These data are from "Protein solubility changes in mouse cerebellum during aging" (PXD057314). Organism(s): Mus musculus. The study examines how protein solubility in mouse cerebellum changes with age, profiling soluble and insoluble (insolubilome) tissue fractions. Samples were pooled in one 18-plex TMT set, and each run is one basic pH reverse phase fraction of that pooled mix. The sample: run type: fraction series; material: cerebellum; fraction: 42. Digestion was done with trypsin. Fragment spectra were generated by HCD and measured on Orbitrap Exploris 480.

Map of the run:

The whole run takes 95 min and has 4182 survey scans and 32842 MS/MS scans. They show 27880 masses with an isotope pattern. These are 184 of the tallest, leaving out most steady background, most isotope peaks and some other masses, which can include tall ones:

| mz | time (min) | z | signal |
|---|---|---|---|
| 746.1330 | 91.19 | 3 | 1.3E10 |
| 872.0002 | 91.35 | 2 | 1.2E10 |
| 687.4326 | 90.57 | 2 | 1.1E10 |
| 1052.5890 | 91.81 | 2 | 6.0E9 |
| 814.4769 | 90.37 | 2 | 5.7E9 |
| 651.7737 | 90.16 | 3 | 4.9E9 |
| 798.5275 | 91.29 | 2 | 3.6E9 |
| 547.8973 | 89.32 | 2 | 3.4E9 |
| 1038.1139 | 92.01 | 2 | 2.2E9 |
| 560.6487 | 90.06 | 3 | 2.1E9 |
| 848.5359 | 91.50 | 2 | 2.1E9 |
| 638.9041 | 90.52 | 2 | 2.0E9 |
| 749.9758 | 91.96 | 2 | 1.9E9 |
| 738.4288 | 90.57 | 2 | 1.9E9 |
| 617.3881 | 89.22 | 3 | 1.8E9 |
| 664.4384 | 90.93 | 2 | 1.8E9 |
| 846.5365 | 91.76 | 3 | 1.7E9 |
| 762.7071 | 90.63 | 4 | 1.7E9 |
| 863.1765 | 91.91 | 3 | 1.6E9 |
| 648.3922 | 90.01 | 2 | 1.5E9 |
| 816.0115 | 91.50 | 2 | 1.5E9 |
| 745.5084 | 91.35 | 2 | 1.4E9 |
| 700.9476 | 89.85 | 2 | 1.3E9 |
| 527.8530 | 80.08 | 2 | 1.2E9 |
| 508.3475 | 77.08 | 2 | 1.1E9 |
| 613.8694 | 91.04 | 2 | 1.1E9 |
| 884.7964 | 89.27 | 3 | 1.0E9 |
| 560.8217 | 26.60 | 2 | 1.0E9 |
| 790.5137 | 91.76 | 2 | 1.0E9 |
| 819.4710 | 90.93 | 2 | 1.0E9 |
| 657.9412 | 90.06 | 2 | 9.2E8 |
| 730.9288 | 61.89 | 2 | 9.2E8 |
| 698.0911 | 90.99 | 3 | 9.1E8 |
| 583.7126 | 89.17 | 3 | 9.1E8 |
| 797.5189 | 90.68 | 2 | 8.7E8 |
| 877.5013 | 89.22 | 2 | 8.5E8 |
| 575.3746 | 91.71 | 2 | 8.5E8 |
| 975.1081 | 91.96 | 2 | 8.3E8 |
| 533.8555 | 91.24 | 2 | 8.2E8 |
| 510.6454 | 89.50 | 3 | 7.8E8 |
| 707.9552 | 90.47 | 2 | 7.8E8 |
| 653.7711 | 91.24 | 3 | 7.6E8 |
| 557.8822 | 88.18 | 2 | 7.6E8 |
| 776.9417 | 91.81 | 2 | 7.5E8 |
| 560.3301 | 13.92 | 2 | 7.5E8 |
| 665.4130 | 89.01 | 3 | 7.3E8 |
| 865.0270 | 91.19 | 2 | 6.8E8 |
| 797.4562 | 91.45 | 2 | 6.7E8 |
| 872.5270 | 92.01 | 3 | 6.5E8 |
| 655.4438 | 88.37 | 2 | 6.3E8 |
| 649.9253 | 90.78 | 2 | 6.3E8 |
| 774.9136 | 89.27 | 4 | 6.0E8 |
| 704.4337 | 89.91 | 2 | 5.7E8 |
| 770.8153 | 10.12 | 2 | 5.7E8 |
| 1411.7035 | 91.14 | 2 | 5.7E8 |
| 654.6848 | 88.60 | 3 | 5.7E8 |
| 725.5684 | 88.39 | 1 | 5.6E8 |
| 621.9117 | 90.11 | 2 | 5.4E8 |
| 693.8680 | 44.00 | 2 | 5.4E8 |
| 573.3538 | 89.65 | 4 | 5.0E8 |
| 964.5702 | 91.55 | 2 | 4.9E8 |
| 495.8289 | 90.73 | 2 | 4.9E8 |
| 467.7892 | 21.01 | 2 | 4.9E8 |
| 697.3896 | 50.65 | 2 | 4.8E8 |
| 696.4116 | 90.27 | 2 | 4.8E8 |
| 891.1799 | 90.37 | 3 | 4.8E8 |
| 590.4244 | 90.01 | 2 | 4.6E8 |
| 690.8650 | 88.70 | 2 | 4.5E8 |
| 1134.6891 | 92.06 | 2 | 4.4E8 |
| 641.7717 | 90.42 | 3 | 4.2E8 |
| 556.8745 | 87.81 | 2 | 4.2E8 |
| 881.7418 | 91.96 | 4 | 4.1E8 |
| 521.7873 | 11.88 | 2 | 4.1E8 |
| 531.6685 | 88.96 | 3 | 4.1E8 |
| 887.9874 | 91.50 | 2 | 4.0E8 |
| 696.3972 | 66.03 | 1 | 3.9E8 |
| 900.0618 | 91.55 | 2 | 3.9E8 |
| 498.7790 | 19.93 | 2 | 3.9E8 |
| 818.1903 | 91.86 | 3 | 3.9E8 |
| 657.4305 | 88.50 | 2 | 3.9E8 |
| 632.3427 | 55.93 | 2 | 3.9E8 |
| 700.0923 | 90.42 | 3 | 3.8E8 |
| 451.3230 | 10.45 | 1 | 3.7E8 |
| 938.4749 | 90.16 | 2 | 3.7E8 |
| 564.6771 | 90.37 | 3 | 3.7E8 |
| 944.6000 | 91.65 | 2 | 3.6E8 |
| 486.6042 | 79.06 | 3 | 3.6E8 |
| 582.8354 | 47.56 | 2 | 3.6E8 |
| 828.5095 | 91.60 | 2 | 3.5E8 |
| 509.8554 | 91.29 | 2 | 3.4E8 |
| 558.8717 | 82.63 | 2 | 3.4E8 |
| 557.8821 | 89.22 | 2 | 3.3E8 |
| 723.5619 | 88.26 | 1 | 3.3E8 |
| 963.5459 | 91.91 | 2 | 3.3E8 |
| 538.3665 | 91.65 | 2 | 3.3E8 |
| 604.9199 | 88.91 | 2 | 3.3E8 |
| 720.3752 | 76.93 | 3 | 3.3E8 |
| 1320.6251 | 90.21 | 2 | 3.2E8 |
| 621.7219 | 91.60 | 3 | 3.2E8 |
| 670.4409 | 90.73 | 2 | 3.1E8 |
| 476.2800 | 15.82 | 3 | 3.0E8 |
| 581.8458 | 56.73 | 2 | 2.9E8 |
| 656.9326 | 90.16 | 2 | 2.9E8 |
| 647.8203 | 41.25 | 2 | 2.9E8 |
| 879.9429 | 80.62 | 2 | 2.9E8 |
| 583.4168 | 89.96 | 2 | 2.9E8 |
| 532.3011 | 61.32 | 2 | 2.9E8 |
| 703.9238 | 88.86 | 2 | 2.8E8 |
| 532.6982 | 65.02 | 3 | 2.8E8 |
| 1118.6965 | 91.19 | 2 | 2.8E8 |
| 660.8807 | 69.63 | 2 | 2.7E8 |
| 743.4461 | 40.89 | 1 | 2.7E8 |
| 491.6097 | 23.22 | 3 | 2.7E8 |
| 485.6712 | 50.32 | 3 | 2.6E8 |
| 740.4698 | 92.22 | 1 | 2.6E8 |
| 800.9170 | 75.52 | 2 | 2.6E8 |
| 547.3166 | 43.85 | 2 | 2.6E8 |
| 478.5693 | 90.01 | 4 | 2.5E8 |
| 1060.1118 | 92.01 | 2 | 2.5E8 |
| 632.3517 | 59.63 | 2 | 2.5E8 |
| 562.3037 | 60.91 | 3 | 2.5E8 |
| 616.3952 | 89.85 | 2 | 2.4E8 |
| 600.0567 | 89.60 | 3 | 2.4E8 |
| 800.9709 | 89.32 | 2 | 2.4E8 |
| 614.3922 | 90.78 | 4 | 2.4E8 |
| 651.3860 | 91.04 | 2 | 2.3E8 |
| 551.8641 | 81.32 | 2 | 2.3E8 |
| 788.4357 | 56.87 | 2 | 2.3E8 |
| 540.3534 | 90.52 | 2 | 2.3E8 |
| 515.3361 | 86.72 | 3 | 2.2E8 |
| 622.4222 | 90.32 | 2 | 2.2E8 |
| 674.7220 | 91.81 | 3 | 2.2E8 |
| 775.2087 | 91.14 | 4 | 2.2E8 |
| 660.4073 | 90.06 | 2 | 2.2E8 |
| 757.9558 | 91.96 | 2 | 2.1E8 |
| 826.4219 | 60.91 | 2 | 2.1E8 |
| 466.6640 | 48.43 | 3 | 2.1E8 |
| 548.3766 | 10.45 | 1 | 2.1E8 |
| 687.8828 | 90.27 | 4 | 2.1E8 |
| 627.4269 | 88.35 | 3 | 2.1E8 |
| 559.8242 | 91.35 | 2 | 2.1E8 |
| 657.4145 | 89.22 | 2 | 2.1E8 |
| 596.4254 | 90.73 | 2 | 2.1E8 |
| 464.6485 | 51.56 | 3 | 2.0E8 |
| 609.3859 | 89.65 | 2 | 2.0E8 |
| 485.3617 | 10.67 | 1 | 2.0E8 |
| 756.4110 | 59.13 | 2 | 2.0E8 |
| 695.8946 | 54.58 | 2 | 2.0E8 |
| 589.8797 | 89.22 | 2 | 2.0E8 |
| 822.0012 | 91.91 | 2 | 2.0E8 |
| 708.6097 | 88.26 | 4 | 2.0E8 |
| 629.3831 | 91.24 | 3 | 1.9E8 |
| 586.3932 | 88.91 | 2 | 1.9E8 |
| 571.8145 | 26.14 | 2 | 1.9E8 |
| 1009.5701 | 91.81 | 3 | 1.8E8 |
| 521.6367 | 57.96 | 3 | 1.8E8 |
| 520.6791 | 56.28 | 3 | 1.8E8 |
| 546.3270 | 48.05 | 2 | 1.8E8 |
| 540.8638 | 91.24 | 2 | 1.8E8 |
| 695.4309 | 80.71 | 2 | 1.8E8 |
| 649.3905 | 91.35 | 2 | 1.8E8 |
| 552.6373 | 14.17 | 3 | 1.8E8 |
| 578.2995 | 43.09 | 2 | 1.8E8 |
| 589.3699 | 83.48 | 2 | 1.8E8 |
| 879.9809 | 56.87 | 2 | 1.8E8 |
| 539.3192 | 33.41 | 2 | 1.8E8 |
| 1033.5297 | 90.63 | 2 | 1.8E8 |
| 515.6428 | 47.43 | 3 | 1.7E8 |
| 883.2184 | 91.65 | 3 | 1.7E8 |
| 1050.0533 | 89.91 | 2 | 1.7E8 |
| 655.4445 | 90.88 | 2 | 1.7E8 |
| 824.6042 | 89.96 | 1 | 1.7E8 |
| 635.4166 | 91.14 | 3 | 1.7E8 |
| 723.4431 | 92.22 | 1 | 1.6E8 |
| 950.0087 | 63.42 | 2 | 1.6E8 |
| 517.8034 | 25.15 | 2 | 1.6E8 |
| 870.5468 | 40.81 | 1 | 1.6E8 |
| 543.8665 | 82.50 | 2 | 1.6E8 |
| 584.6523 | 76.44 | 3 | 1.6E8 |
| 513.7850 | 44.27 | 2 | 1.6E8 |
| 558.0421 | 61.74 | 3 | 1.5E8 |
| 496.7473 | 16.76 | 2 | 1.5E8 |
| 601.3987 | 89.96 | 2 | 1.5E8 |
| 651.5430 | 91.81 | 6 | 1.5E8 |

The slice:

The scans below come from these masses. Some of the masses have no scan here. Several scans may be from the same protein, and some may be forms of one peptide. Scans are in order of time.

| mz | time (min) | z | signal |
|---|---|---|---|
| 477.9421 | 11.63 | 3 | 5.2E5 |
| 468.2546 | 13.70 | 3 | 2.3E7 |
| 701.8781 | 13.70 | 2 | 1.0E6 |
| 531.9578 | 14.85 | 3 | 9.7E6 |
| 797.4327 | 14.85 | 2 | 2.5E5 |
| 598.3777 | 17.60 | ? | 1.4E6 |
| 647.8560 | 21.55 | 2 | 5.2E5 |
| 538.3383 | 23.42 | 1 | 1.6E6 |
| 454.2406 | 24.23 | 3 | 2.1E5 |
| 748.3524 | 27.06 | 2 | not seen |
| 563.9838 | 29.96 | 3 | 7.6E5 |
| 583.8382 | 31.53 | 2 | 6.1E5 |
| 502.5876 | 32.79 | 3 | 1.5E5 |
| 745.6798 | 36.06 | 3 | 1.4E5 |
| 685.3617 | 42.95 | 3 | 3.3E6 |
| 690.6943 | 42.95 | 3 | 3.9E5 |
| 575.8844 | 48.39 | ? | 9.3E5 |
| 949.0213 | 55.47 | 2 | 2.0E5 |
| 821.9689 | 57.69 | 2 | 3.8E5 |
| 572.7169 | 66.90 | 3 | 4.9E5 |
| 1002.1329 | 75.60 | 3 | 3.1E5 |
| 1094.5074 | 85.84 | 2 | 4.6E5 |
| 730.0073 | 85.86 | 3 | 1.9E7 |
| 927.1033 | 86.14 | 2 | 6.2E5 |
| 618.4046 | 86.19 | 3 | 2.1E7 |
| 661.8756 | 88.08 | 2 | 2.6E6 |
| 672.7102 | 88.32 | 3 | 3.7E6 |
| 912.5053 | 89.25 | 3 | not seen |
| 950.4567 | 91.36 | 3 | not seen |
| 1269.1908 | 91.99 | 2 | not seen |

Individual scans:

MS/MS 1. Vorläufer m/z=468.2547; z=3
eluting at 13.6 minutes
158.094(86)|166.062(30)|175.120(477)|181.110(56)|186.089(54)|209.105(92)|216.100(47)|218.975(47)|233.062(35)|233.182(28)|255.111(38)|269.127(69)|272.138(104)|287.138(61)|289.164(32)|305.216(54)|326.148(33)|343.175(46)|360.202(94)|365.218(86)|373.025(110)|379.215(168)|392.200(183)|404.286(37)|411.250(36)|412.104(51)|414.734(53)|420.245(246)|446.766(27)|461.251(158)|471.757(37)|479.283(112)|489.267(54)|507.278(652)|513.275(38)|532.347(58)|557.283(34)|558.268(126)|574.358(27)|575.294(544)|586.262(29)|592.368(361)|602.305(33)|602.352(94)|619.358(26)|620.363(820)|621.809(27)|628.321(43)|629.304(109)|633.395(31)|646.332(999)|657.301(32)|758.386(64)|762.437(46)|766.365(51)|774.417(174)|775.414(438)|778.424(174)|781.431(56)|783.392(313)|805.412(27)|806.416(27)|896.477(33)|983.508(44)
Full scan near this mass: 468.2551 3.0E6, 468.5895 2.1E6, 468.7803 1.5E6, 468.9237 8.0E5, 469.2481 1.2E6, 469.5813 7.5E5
Interpretation: [TMTpro]-DSLHANTANR
How sure: confident
From: Voltage-dependent calcium channel gamma-2 subunit (Cacng2, O88602)
Fragment assignments:
mz,ion
175.120,y1
289.164,y2
360.202,y3
461.251,y4
575.294,y5
646.332,y6
783.392,y7
392.200,y7(2+)
896.477,y8
983.508,y9
420.245,b1
507.278,b2
620.363,b3
379.215,b4(2+)
414.734,b5(2+)
471.757,b6(2+)
158.094,y1-17
272.138,y2-17
343.175,y3-17
557.283,y5-18
558.268,y5-17
628.321,y6-18
629.304,y6-17
766.365,y7-17
489.267,b2-18
602.352,b3-18
513.275,b7-18(2+)
479.283,a2
592.368,a3
181.110,int. HA-28
186.089,int. AN
209.105,int. HA
216.100,int. NT
269.127,int. ANT-18
287.138,int. ANT
305.216,tag ion

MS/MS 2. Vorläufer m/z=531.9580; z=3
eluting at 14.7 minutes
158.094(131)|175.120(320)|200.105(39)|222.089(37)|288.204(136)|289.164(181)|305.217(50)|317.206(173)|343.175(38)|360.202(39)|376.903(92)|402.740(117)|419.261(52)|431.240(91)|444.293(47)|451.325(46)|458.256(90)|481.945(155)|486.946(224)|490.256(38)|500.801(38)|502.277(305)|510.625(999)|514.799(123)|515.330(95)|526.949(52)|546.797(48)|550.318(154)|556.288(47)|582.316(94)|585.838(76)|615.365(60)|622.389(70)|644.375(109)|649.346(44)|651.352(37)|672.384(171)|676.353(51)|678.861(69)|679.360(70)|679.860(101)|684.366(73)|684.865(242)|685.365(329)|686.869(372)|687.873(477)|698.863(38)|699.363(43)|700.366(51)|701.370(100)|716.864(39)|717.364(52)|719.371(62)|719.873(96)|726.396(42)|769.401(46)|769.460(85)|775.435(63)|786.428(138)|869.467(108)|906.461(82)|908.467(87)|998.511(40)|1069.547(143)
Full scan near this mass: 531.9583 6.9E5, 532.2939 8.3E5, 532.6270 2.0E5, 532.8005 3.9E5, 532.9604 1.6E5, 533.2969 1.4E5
Interpretation: [TMTpro]-RAEM[Oxidation]NGLAAQGR
How sure: confident
From: Fructose-bisphosphate aldolase C (Aldoc, P05063)
Fragment assignments:
mz,ion
175.120,y1
360.202,y3
431.240,y4
502.277,y5
615.365,y6
672.384,y7
786.428,y8
490.256,b6(2+)
546.797,b7(2+)
582.316,b8(2+)
158.094,y1-17
343.175,y3-17
769.401,y8-17
869.467,y9-64
998.511,y10-64
1069.547,y11-64
515.330,b2-17
644.375,b3-17
701.370,b11-18(2+)
510.625,prec-64(3+)
305.217,tag ion

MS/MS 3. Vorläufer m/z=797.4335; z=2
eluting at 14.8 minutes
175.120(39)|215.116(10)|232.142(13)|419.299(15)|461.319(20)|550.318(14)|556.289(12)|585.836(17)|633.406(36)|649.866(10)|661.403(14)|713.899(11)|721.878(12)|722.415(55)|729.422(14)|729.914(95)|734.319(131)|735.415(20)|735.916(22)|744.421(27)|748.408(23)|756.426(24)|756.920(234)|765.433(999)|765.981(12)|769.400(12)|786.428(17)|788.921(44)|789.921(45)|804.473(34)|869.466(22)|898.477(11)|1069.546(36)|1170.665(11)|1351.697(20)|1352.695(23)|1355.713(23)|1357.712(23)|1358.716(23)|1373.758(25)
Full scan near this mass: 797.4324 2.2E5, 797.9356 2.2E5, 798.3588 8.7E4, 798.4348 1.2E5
Interpretation: [TMTpro]-RAEM[Oxidation]NGLAAQGR
How sure: probable
From: Fructose-bisphosphate aldolase C (Aldoc, P05063)
Fragment assignments:
mz,ion
175.120,y1
232.142,y2
786.428,y8
461.319,b1
661.403,b3
215.116,y2-17
769.400,y8-17
869.466,y9-64
1069.546,y11-64
1170.665,b9-64
633.406,a3
765.433,prec-64(2+)
788.921,prec-17(2+)

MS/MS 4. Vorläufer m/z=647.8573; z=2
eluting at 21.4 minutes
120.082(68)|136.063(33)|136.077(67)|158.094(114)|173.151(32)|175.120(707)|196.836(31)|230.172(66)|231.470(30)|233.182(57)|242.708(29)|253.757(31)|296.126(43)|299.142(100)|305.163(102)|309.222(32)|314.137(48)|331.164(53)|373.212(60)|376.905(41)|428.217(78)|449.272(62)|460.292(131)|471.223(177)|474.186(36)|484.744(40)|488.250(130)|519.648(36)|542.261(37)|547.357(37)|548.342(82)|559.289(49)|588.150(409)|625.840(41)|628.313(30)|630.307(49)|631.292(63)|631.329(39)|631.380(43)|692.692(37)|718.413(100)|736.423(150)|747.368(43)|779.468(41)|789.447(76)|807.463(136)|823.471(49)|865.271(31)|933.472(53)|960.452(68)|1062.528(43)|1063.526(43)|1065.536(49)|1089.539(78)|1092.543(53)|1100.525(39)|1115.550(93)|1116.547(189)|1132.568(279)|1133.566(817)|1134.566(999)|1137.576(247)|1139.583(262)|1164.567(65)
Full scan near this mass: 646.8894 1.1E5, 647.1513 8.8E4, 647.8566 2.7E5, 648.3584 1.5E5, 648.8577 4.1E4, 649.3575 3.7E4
Interpretation: [TMTpro]-GSVTSAPTDR
How sure: confident
From: RNA exonuclease 4 (Rexo4, Q6PAQ4)
Fragment assignments:
mz,ion
175.120,y1
488.250,y4
559.289,y5
747.368,y7
933.472,y9
449.272,b2
548.342,b3
736.423,b5
807.463,b6
158.094,y1-17
471.223,y4-17
542.261,y5-17
628.313,y6-18
631.380,b4-18
718.413,b5-18
789.447,b6-18
779.468,a6
296.126,int. PTD-18
314.137,int. PTD

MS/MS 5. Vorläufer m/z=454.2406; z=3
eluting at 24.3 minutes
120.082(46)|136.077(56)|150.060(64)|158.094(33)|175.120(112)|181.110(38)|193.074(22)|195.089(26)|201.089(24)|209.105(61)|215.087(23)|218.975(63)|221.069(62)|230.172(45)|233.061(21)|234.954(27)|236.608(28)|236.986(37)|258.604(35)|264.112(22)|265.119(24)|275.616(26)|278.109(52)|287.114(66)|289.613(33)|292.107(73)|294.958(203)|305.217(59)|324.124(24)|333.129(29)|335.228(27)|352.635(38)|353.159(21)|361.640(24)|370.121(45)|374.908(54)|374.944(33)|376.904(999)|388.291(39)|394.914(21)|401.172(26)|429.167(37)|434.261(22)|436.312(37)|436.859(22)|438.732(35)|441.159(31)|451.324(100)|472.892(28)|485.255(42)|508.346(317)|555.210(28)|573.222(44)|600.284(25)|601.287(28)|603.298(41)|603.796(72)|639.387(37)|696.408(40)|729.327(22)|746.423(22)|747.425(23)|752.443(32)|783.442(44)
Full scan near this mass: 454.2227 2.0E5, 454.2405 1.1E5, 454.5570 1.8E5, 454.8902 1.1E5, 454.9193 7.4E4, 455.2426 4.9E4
Interpretation: [TMTpro]-NGREDFYR
How sure: probable
From: Tenascin (Tnc, Q80YX1)
Fragment assignments:
mz,ion
175.120,y1
485.255,y3
600.284,y4
729.327,y5
438.732,b5(2+)
158.094,y1-17
120.082,immonium F
136.077,immonium Y
305.217,tag ion

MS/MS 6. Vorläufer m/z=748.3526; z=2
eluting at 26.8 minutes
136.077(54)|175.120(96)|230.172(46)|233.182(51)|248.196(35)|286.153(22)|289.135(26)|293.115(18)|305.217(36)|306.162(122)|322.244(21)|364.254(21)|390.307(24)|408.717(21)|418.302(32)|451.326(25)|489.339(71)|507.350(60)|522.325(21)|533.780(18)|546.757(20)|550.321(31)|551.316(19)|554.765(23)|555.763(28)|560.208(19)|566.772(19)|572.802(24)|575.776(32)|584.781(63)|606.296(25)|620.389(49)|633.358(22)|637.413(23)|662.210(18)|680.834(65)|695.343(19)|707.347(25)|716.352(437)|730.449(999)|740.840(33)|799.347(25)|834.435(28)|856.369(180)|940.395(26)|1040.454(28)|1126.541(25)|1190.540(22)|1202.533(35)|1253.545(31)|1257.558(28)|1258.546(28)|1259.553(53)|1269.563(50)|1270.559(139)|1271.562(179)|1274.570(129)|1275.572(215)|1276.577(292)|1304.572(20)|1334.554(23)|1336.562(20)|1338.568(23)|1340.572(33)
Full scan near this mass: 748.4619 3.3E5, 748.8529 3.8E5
Interpretation: [TMTpro]-SGTM[Oxidation]NSYEMR
How sure: probable
From: Calpain-2 catalytic subunit (Capn2, O08529)
Fragment assignments:
mz,ion
175.120,y1
306.162,y2
799.347,y6
550.321,b3
1190.540,b8
289.135,y2-17
1040.454,y9-64
633.358,b4-64
834.435,b6-64
1126.541,b8-64
364.254,a1
522.325,a3
716.352,prec-64(2+)
136.077,immonium Y
305.217,tag ion

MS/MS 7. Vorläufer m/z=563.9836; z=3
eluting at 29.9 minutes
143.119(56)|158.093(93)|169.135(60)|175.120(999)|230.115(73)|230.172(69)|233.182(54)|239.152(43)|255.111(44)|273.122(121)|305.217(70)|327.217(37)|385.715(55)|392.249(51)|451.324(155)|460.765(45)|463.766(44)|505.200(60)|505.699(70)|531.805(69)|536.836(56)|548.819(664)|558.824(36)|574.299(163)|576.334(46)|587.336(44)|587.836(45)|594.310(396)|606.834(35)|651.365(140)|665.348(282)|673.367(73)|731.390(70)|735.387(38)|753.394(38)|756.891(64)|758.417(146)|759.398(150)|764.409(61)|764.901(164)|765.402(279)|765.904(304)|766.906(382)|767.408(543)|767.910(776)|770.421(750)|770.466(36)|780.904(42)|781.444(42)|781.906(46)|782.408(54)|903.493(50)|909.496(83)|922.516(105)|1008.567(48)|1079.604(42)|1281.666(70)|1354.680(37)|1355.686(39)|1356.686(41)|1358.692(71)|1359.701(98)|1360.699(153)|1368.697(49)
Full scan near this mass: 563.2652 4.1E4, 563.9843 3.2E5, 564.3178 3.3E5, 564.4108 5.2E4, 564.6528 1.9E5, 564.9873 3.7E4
Interpretation: [TMTpro]-SSDAVRPVGQVDR
How sure: confident
From: KICSTOR complex protein SZT2 (Szt2, A2A9C3)
Fragment assignments:
mz,ion
175.120,y1
574.299,y5
673.367,y6
770.421,y7
385.715,y7(2+)
463.766,y8(2+)
548.819,y10(2+)
392.249,b1
594.310,b3
665.348,b4
460.765,b6(2+)
558.824,b8(2+)
587.336,b9(2+)
651.365,b10(2+)
758.417,b12(2+)
158.093,y1-17
273.122,y2-17
753.394,y7-17
909.496,y8-17
1008.567,y9-17
1079.604,y10-17
1281.666,y12-17
903.493,b6-17
327.217,int. AVR
305.217,tag ion
587.836,b9(2+) 13C

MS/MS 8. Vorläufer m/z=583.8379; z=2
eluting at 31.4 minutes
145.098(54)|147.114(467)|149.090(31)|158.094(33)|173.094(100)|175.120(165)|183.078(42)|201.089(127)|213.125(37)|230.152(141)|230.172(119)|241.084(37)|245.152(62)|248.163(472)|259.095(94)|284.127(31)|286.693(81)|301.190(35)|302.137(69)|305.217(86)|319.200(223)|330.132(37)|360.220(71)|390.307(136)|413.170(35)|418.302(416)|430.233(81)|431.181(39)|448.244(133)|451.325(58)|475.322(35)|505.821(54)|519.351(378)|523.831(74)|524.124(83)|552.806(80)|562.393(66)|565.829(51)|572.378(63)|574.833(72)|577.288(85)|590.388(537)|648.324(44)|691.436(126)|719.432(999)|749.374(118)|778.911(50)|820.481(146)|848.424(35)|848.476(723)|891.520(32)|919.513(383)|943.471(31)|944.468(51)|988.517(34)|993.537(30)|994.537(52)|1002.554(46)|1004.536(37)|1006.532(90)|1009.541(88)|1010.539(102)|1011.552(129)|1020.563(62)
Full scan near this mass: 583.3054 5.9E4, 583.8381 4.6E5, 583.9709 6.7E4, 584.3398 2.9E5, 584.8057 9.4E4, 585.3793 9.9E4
Interpretation: not identified

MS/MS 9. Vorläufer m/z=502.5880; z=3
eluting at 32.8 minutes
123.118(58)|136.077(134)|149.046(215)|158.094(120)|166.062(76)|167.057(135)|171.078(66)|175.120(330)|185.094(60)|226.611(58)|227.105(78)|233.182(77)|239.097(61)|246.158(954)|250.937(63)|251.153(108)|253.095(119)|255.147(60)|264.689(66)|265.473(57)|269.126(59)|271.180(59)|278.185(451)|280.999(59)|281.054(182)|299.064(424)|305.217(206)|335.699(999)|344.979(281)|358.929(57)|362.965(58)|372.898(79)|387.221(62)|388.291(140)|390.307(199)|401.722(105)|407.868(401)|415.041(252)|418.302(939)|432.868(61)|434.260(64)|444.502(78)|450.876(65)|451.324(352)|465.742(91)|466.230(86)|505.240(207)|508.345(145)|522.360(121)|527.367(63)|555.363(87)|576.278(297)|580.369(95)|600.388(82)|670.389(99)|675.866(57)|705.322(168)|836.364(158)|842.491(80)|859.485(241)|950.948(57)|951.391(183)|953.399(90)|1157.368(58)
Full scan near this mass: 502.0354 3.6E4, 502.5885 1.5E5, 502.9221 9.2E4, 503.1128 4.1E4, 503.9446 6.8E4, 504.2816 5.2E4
Interpretation: [TMTpro]-LHDMEASGDAR
How sure: confident
From: Serine/threonine-protein kinase WNK2 (Wnk2, Q3UH66)
Fragment assignments:
mz,ion
175.120,y1
246.158,y2
505.240,y5
576.278,y6
705.322,y7
836.364,y8
951.391,y9
418.302,b1
555.363,b2
278.185,b2(2+)
670.389,b3
335.699,b3(2+)
465.742,b5(2+)
158.094,y1-17
390.307,a1
527.367,a2
253.095,int. HD
305.217,tag ion

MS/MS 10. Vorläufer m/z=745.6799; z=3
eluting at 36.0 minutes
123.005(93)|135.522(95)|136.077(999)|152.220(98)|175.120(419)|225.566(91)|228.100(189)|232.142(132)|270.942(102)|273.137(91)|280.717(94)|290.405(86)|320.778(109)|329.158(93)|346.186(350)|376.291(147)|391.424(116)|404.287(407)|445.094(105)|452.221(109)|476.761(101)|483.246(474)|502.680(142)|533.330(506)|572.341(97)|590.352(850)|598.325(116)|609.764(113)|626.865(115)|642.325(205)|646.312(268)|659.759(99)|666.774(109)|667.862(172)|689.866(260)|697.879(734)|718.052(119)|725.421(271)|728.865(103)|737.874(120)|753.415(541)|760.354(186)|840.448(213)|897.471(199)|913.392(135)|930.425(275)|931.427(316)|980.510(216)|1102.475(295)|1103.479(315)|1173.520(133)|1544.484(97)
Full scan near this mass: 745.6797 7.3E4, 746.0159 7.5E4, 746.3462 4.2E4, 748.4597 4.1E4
Interpretation: [TMTpro]-VEGYSGTAGDSM[Oxidation]NYHNGR
How sure: confident
From: Tenascin (Tnc, Q80YX1)
Fragment assignments:
mz,ion
175.120,y1
232.142,y2
346.186,y3
483.246,y4
646.312,y5
760.354,y6
404.287,b1
533.330,b2
590.352,b3
753.415,b4
840.448,b5
897.471,b6
329.158,y3-17
930.425,y8-64
1102.475,y10-64
1173.520,y11-64
572.341,b3-18
980.510,b7-18
376.291,a1
725.421,a4
136.077,immonium Y
931.427,y8-64 13C
1103.479,y10-64 13C

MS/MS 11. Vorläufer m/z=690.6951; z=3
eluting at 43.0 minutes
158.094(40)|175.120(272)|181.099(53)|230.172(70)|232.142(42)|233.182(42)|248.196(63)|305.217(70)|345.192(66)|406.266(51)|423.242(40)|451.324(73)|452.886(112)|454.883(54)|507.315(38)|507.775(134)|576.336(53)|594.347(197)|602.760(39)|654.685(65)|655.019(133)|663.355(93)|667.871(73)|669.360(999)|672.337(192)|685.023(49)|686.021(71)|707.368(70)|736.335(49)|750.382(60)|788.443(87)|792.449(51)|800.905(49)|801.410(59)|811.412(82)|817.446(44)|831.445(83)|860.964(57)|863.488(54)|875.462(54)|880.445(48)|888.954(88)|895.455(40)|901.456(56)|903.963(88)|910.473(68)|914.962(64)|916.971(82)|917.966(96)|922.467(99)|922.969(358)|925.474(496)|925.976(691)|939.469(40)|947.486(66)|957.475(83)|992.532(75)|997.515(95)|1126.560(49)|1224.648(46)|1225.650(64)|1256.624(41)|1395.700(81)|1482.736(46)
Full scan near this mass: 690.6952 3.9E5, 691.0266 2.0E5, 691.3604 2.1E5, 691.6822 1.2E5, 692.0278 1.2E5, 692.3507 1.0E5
Interpretation: [TMTpro]-TTSPTAESVRPTESM[Oxidation]R
How sure: confident
From: Hormone-sensitive lipase (Lipe, P54310)
Fragment assignments:
mz,ion
175.120,y1
736.335,y6
406.266,b1
507.315,b2
594.347,b3
792.449,b5
863.488,b6
992.532,b7
667.871,b10(2+)
831.445,b13(2+)
158.094,y1-17
345.192,y3-64
672.337,y6-64
576.336,b3-18
939.469,b15-18(2+)
669.360,prec-64(3+)
685.023,prec-17(3+)
305.217,tag ion

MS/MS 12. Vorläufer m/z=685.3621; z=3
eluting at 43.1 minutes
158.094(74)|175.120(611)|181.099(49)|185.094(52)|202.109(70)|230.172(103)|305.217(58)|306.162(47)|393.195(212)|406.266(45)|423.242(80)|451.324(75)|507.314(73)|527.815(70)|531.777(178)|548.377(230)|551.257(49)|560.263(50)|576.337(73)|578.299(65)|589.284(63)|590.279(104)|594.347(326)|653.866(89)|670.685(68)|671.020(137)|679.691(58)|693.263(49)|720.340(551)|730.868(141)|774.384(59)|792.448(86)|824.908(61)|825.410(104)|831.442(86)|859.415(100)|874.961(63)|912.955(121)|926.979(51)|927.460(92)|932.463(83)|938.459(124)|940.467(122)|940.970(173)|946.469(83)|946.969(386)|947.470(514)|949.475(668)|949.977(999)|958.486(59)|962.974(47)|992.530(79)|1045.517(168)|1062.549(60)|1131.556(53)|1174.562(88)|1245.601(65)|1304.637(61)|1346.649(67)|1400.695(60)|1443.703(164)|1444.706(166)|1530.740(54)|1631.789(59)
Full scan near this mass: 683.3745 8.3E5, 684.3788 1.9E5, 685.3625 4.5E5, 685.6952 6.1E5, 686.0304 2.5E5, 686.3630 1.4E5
Against scan 11, the neutral mass is about 16.00 Da lighter. Recurring here: that scan's b1, b2, b3, b5, b7, b13(2+) and y1. Shifted by that mass: that scan's y6 to 720.340.
Interpretation: [TMTpro]-TTSPTAESVRPTESMR
How sure: confident
From: Hormone-sensitive lipase (Lipe, P54310)
Fragment assignments:
mz,ion
175.120,y1
306.162,y2
393.195,y3
720.340,y6
1062.549,y9
531.777,y9(2+)
730.868,y13(2+)
774.384,y14(2+)
824.908,y15(2+)
406.266,b1
507.314,b2
594.347,b3
792.448,b5
992.530,b7
831.442,b13(2+)
874.961,b14(2+)
158.094,y1-17
859.415,y7-17
958.486,y8-17
1045.517,y9-17
1174.562,y10-17
1245.601,y11-17
1346.649,y12-17
1443.703,y13-17
1530.740,y14-17
1631.789,y15-17
576.337,b3-18
679.691,prec-17(3+)
185.094,int. SP
305.217,tag ion
825.410,y15(2+) 13C
1444.706,y13-17 13C

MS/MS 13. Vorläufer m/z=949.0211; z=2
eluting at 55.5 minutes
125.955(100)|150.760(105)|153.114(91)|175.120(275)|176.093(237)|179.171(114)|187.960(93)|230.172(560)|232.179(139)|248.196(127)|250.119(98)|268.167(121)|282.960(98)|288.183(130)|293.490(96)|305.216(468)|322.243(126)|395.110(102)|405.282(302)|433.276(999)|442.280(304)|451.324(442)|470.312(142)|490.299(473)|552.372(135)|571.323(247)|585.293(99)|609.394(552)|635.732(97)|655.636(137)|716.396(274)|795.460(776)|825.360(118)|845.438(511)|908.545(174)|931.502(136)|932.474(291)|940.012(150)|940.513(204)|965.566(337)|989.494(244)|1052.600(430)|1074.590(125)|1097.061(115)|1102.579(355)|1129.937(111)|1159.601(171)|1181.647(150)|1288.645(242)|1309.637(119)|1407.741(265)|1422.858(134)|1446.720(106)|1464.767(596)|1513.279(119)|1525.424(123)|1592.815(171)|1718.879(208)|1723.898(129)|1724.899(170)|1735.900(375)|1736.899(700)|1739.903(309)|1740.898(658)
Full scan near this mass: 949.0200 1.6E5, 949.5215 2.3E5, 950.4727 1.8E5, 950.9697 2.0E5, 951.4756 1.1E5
Interpretation: [TMTpro]-QGPEESGLGEGTK[TMTpro]
How sure: confident
From: Unconventional myosin-XVIIIa (Myo18a, Q9JMH9)
Fragment assignments:
mz,ion
451.324,y1
552.372,y2
609.394,y3
795.460,y5
908.545,y6
965.566,y7
1052.600,y8
1181.647,y9
1407.741,y11
1464.767,y12
433.276,b1
490.299,b2
716.396,b4
845.438,b5
932.474,b6
989.494,b7
1102.579,b8
1159.601,b9
1288.645,b10
1446.720,b12
405.282,a1
1074.590,a8
940.012,prec-18(2+)
940.513,prec-17(2+)
305.216,tag ion

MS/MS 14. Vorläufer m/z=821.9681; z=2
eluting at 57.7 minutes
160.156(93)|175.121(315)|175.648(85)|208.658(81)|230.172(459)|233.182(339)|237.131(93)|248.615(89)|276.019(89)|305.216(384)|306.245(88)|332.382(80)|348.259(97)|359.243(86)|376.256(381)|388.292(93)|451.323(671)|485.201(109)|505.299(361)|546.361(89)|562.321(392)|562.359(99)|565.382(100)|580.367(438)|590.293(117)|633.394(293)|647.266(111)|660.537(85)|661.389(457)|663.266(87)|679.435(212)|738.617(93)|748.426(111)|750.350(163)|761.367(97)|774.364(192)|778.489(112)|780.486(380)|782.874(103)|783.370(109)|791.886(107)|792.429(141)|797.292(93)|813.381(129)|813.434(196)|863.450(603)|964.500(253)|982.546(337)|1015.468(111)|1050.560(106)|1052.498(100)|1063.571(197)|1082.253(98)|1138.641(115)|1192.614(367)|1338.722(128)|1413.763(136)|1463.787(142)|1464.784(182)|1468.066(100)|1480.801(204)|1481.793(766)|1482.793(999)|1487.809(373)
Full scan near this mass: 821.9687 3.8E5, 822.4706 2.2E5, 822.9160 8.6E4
Interpretation: [TMTpro]-AEGVSDTVEK[TMTpro]
How sure: confident
From: Nuclear protein MDM1 (Mdm1, Q9D067)
Fragment assignments:
mz,ion
451.323,y1
580.367,y2
679.435,y3
780.486,y4
982.546,y6
1138.641,y8
376.256,b1
505.299,b2
562.321,b3
661.389,b4
748.426,b5
863.450,b6
964.500,b7
1063.571,b8
1192.614,b9
562.359,y2-18
348.259,a1
633.394,a4
305.216,tag ion

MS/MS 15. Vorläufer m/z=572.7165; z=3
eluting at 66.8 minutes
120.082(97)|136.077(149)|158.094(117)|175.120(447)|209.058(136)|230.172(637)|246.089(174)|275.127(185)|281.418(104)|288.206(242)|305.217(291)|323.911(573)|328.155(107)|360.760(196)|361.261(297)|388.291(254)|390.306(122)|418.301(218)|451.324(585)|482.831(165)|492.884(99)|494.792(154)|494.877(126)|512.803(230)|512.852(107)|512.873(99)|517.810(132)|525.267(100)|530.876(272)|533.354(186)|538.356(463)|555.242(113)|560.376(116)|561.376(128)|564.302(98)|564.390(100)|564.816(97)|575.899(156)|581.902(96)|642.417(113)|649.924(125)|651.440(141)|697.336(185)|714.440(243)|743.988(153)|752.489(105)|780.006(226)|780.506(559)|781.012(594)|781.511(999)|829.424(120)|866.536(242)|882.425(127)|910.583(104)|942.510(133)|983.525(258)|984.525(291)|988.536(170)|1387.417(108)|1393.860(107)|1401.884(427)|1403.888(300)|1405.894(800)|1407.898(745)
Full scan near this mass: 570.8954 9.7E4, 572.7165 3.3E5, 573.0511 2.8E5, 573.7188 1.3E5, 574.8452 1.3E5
Interpretation: [TMTpro]-LK[TMTpro]NTISK[TMTpro]
How sure: confident
From: Neurofibromin (Nf1, Q04690)
Fragment assignments:
mz,ion
451.324,y1
538.356,y2
651.440,y3
752.489,y4
866.536,y5
649.924,y6(2+)
418.301,b1
482.831,b3(2+)
533.354,b4(2+)
390.306,a1
305.217,tag ion

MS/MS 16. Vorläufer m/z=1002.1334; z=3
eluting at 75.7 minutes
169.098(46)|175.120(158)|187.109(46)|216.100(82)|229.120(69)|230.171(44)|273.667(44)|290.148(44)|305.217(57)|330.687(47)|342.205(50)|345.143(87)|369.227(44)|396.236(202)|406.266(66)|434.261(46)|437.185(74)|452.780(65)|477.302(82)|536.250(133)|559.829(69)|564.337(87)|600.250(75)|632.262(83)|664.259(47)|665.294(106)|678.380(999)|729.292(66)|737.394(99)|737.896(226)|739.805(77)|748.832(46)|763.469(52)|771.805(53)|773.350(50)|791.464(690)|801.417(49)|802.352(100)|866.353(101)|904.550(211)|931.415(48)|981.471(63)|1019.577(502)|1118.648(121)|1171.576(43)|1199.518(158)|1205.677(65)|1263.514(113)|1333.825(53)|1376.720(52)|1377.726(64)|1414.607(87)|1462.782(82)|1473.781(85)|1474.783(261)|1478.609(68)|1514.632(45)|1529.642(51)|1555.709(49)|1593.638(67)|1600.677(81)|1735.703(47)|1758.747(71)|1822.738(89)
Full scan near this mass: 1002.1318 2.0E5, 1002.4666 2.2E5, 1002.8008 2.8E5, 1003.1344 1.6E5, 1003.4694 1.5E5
Interpretation: [TMTpro]-TASNIIDVSAADSQGM[Oxidation]EQHEYM[Oxidation]DR
How sure: confident
From: Ragulator complex protein LAMTOR1 (Lamtor1, Q9CQ22)
Fragment assignments:
mz,ion
175.120,y1
290.148,y2
437.185,y3
600.250,y4
729.292,y5
866.353,y6
664.259,y10(2+)
771.805,y12(2+)
406.266,b1
477.302,b2
564.337,b3
678.380,b4
791.464,b5
904.550,b6
1019.577,b7
1118.648,b8
1205.677,b9
1462.782,b12
536.250,y4-64
665.294,y5-64
802.352,y6-64
1263.514,y10-64
632.262,y10-64(2+)
1478.609,y12-64
739.805,y12-64(2+)
1593.638,y13-64
1735.703,y15-64
1822.738,y16-64
763.469,a5
169.098,int. VS-18
187.109,int. VS
216.100,int. SQ
229.120,int. ID
342.205,int. IID
345.143,int. SAAD
305.217,tag ion

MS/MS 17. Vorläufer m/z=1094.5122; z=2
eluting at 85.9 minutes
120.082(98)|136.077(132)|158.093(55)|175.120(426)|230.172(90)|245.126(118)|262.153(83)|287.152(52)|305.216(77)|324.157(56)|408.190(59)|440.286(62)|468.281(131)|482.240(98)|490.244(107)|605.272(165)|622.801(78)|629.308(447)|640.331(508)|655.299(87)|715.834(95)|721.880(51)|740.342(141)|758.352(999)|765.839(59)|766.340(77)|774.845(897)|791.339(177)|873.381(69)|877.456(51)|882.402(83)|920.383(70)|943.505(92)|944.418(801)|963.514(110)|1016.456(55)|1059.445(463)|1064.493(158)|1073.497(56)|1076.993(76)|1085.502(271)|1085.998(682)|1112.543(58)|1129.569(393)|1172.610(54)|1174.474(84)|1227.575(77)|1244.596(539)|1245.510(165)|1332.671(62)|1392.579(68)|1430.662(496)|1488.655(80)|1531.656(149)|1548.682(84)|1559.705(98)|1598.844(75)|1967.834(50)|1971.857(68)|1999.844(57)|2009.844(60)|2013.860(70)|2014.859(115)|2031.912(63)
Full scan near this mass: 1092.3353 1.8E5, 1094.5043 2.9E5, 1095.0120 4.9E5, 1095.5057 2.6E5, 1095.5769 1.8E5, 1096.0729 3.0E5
Interpretation: [TMTpro]-YGDFRADDADEFGYSR
How sure: confident
From: Staphylococcal nuclease domain-containing protein 1 (Snd1, Q78PY7)
Fragment assignments:
mz,ion
175.120,y1
262.153,y2
482.240,y4
629.308,y5
758.352,y6
873.381,y7
944.418,y8
1059.445,y9
1174.474,y10
1245.510,y11
1548.682,y13
774.845,y13(2+)
468.281,b1
640.331,b3
943.505,b5
1129.569,b7
1244.596,b8
622.801,b8(2+)
1430.662,b10
715.834,b10(2+)
1559.705,b11
882.402,b13(2+)
158.093,y1-17
245.126,y2-17
408.190,y3-17
740.342,y6-18
1531.656,y13-17
765.839,y13-18(2+)
1112.543,b7-17
1227.575,b8-17
440.286,a1
1085.502,prec-18(2+)
1085.998,prec-17(2+)
490.244,int. DFRA
120.082,immonium F
136.077,immonium Y
305.216,tag ion
766.340,y13-18(2+) 13C

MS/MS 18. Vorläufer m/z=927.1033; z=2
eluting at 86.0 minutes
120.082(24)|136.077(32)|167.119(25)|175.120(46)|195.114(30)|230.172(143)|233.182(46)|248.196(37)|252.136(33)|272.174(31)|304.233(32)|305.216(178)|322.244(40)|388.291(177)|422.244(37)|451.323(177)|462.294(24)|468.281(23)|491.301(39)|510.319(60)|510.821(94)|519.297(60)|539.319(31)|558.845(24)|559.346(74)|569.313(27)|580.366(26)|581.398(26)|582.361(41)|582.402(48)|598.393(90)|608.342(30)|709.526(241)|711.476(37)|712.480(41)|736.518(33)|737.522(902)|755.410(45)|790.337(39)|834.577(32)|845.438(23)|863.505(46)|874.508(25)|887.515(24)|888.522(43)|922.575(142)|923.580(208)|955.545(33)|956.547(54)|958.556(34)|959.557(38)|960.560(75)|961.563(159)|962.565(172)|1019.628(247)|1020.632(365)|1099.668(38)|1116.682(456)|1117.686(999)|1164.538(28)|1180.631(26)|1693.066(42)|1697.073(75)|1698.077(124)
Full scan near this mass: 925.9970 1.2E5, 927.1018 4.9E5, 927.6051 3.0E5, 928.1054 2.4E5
Interpretation: [TMTpro]-K[TMTpro]PPPNLFK[TMTpro]
How sure: confident
From: Calpain-2 catalytic subunit (Capn2, O08529)
Fragment assignments:
mz,ion
451.323,y1
598.393,y2
711.476,y3
922.575,y5
1019.628,y6
510.319,y6(2+)
1116.682,y7
558.845,y7(2+)
737.522,b1
834.577,b2
709.526,a1
422.244,int. PPNL
519.297,int. PPPNL
569.313,int. PPNLF
120.082,immonium F
305.216,tag ion

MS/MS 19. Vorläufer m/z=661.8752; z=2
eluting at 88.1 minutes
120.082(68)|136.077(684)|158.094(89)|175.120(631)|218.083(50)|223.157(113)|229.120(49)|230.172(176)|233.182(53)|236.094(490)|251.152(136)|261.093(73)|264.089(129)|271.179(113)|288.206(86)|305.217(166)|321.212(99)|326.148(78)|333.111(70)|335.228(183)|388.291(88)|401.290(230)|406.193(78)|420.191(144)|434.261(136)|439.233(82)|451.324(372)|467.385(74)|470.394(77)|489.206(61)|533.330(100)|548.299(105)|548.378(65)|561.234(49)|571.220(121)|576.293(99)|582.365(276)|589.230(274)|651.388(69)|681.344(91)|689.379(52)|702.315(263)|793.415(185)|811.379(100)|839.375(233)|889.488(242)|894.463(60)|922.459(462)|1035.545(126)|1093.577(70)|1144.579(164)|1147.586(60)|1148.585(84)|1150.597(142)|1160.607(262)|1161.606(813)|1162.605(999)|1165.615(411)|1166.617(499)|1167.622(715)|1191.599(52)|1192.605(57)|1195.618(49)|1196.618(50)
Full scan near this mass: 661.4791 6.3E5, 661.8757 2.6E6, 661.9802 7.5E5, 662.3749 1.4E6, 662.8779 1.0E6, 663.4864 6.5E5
Interpretation: [TMTpro]-EVEMEIIR
How sure: confident
From: Storkhead-box protein 2 (Stox2, Q499E5)
Fragment assignments:
mz,ion
175.120,y1
288.206,y2
401.290,y3
889.488,y7
434.261,b1
533.330,b2
793.415,b4
922.459,b5
1035.545,b6
158.094,y1-17
271.179,y2-17
894.463,a5
305.217,tag ion

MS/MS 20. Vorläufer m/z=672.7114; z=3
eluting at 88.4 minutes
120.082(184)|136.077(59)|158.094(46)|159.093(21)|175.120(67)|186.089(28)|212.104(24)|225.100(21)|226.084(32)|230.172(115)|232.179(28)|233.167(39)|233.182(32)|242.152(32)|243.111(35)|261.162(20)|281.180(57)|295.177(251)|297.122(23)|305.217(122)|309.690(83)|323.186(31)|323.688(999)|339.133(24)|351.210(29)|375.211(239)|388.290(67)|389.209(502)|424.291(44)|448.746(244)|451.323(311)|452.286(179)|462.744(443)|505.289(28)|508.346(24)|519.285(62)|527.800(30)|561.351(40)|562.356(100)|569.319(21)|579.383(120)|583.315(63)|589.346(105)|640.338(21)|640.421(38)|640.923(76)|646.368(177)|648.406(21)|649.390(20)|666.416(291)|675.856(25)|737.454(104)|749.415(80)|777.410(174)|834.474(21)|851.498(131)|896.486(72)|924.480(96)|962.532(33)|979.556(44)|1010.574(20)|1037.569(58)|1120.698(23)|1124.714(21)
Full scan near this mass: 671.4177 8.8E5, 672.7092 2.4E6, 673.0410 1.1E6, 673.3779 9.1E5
Interpretation: [TMTpro]-FHGMFLQNASQK[TMTpro]
How sure: confident
From: TAF5-like RNA polymerase II p300/CBP-associated factor-associated factor 65 kDa subunit 5L (Taf5l, Q91WQ5)
Fragment assignments:
mz,ion
451.323,y1
579.383,y2
666.416,y3
737.454,y4
851.498,y5
979.556,y6
452.286,b1
589.346,b2
295.177,b2(2+)
646.368,b3
323.688,b3(2+)
777.410,b4
389.209,b4(2+)
924.480,b5
462.744,b5(2+)
1037.569,b6
519.285,b6(2+)
583.315,b7(2+)
640.338,b8(2+)
675.856,b9(2+)
562.356,y2-17
648.406,y3-18
649.390,y3-17
834.474,y5-17
962.532,y6-17
424.291,a1
561.351,a2
749.415,a4
896.486,a5
158.094,int. NA-28
186.089,int. NA
233.167,int. FL-28
242.152,int. LQ
243.111,int. QN
261.162,int. FL
120.082,immonium F
305.217,tag ion

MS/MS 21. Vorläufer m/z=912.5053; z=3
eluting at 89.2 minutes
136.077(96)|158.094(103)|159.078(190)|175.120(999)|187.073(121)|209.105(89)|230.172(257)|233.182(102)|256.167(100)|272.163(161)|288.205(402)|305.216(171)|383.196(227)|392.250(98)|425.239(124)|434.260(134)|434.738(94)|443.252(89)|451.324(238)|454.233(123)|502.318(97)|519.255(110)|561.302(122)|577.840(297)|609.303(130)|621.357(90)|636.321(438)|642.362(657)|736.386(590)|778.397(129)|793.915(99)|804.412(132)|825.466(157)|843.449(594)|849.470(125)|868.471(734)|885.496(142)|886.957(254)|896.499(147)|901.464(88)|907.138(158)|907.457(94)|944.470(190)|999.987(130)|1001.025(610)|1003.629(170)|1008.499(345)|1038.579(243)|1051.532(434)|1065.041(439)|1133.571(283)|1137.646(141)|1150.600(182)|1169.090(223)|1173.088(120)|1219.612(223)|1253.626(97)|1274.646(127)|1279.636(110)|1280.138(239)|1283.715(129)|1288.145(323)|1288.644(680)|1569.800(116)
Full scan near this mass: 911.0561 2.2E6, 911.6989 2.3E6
Interpretation: [TMTpro]-ESDPATINAATEIDAPK[TMTpro]DLR
How sure: probable
From: Tenascin (Tnc, Q80YX1)
Fragment assignments:
mz,ion
175.120,y1
288.205,y2
1003.629,y6
502.318,y6(2+)
434.260,b1
636.321,b3
804.412,b5
158.094,y1-17
305.216,tag ion

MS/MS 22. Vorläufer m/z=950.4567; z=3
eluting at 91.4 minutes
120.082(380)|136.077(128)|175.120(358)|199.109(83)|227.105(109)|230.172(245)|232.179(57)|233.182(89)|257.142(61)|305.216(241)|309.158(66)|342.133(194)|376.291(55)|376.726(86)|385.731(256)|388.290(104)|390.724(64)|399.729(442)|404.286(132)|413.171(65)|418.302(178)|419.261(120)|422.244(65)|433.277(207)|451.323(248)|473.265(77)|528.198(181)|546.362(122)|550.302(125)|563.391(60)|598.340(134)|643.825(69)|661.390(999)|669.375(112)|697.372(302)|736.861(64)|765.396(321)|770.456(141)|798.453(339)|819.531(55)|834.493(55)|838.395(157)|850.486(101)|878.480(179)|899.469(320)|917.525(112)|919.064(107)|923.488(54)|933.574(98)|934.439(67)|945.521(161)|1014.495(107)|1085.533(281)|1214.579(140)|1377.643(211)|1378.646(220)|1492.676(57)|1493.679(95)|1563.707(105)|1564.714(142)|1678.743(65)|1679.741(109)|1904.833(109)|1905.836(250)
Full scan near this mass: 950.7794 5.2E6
Interpretation: [TMTpro]-QIDHFPEDADYEADTAEYFLR
How sure: confident
From: Voltage-dependent calcium channel gamma-2 subunit (Cacng2, O88602)
Fragment assignments:
mz,ion
175.120,y1
598.340,y4
899.469,y7
1014.495,y8
1085.533,y9
1214.579,y10
1377.643,y11
1492.676,y12
1563.707,y13
1678.743,y14
1904.833,y16
433.277,b1
546.362,b2
661.390,b3
798.453,b4
399.729,b4(2+)
945.521,b5
473.265,b5(2+)
643.825,b8(2+)
736.861,b10(2+)
390.724,b4-18(2+)
770.456,a4
917.525,a5
199.109,int. PE-28
227.105,int. PE
342.133,int. PED
413.171,int. PEDA
528.198,int. PEDAD
120.082,immonium F
136.077,immonium Y
305.216,tag ion
1378.646,y11 13C
1493.679,y12 13C
1564.714,y13 13C
1679.741,y14 13C

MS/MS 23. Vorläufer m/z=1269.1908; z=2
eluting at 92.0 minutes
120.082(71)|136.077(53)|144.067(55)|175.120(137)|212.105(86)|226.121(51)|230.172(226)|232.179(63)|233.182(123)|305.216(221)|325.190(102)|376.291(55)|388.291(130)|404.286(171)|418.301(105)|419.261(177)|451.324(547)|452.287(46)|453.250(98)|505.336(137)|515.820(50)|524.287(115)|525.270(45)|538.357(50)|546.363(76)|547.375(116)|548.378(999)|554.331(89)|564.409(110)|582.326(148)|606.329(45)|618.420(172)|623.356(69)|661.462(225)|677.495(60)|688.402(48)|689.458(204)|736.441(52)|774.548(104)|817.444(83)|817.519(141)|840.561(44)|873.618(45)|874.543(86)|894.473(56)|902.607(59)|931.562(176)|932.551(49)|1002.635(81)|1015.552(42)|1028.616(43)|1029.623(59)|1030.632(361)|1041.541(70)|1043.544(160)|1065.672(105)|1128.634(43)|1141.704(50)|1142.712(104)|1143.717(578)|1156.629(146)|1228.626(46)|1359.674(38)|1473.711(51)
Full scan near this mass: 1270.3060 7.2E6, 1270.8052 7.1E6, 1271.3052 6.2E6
Interpretation: [TMTpro]-NYPNTFWMNPQYLIK[TMTpro]
How sure: confident
From: Calpain-2 catalytic subunit (Capn2, O08529)
Fragment assignments:
mz,ion
451.324,y1
564.409,y2
677.495,y3
840.561,y4
1065.672,y6
419.261,b1
582.326,b2
894.473,b5
1041.541,b6
554.331,a2
120.082,immonium F
136.077,immonium Y
305.216,tag ion

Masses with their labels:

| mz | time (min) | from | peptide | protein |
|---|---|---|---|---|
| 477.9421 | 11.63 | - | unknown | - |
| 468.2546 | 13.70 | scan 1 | [TMTpro]-DSLHANTANR | Cacng2 |
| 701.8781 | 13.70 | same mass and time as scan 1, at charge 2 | [TMTpro]-DSLHANTANR | Cacng2 |
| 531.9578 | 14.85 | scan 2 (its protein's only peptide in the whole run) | [TMTpro]-RAEM[Oxidation]NGLAAQGR | Aldoc (rests on one peptide) |
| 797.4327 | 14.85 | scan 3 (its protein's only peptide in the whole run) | [TMTpro]-RAEM[Oxidation]NGLAAQGR | Aldoc (rests on one peptide) |
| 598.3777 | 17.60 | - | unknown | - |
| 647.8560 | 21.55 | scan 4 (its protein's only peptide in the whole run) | [TMTpro]-GSVTSAPTDR | Rexo4 (rests on one peptide) |
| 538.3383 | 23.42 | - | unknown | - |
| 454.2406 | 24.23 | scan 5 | [TMTpro]-NGREDFYR | Tnc |
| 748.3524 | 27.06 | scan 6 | [TMTpro]-SGTM[Oxidation]NSYEMR | Capn2 |
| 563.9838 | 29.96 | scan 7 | [TMTpro]-SSDAVRPVGQVDR | Szt2 |
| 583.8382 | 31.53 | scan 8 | unknown | - |
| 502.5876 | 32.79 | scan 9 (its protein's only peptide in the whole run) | [TMTpro]-LHDMEASGDAR | Wnk2 (rests on one peptide) |
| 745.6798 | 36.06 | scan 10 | [TMTpro]-VEGYSGTAGDSM[Oxidation]NYHNGR | Tnc |
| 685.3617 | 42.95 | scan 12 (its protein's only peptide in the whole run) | [TMTpro]-TTSPTAESVRPTESMR | Lipe (rests on one peptide) |
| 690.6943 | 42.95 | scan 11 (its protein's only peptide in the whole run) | [TMTpro]-TTSPTAESVRPTESM[Oxidation]R | Lipe (rests on one peptide) |
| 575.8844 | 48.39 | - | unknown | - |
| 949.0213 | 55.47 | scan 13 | [TMTpro]-QGPEESGLGEGTK[TMTpro] | Myo18a |
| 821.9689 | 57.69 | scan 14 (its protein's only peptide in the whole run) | [TMTpro]-AEGVSDTVEK[TMTpro] | Mdm1 (rests on one peptide) |
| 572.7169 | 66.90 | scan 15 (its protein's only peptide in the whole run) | [TMTpro]-LK[TMTpro]NTISK[TMTpro] | Nf1 (rests on one peptide) |
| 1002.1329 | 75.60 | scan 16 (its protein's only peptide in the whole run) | [TMTpro]-TASNIIDVSAADSQGM[Oxidation]EQHEYM[Oxidation]DR | Lamtor1 (rests on one peptide) |
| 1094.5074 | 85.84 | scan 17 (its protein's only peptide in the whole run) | [TMTpro]-YGDFRADDADEFGYSR | Snd1 (rests on one peptide) |
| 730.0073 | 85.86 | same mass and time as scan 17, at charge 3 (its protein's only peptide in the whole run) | [TMTpro]-YGDFRADDADEFGYSR | Snd1 (rests on one peptide) |
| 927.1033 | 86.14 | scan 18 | [TMTpro]-K[TMTpro]PPPNLFK[TMTpro] | Capn2 |
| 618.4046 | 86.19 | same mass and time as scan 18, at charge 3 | [TMTpro]-K[TMTpro]PPPNLFK[TMTpro] | Capn2 |
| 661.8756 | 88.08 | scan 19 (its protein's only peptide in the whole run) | [TMTpro]-EVEMEIIR | Stox2 (rests on one peptide) |
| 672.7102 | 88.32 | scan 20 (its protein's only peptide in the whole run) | [TMTpro]-FHGMFLQNASQK[TMTpro] | Taf5l (rests on one peptide) |
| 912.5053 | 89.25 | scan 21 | [TMTpro]-ESDPATINAATEIDAPK[TMTpro]DLR | Tnc |
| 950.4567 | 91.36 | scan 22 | [TMTpro]-QIDHFPEDADYEADTAEYFLR | Cacng2 |
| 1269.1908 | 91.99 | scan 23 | [TMTpro]-NYPNTFWMNPQYLIK[TMTpro] | Capn2 |

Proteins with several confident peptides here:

- Scans 1 and 22: 2 peptides of Voltage-dependent calcium channel gamma-2 subunit (Cacng2, O88602). These scans cover residues 79-99 and 309-318 of its 323 residues.
- Scans 5, 10 and 21: 3 peptides of Tenascin (Tnc, Q80YX1). These scans cover residues 973-992, 1940-1947 and 2012-2029 of its 2110 residues.
- Scans 6, 18 and 23: 3 peptides of Calpain-2 catalytic subunit (Capn2, O08529). These scans cover residues 219-226, 376-390 and 619-628 of its 700 residues.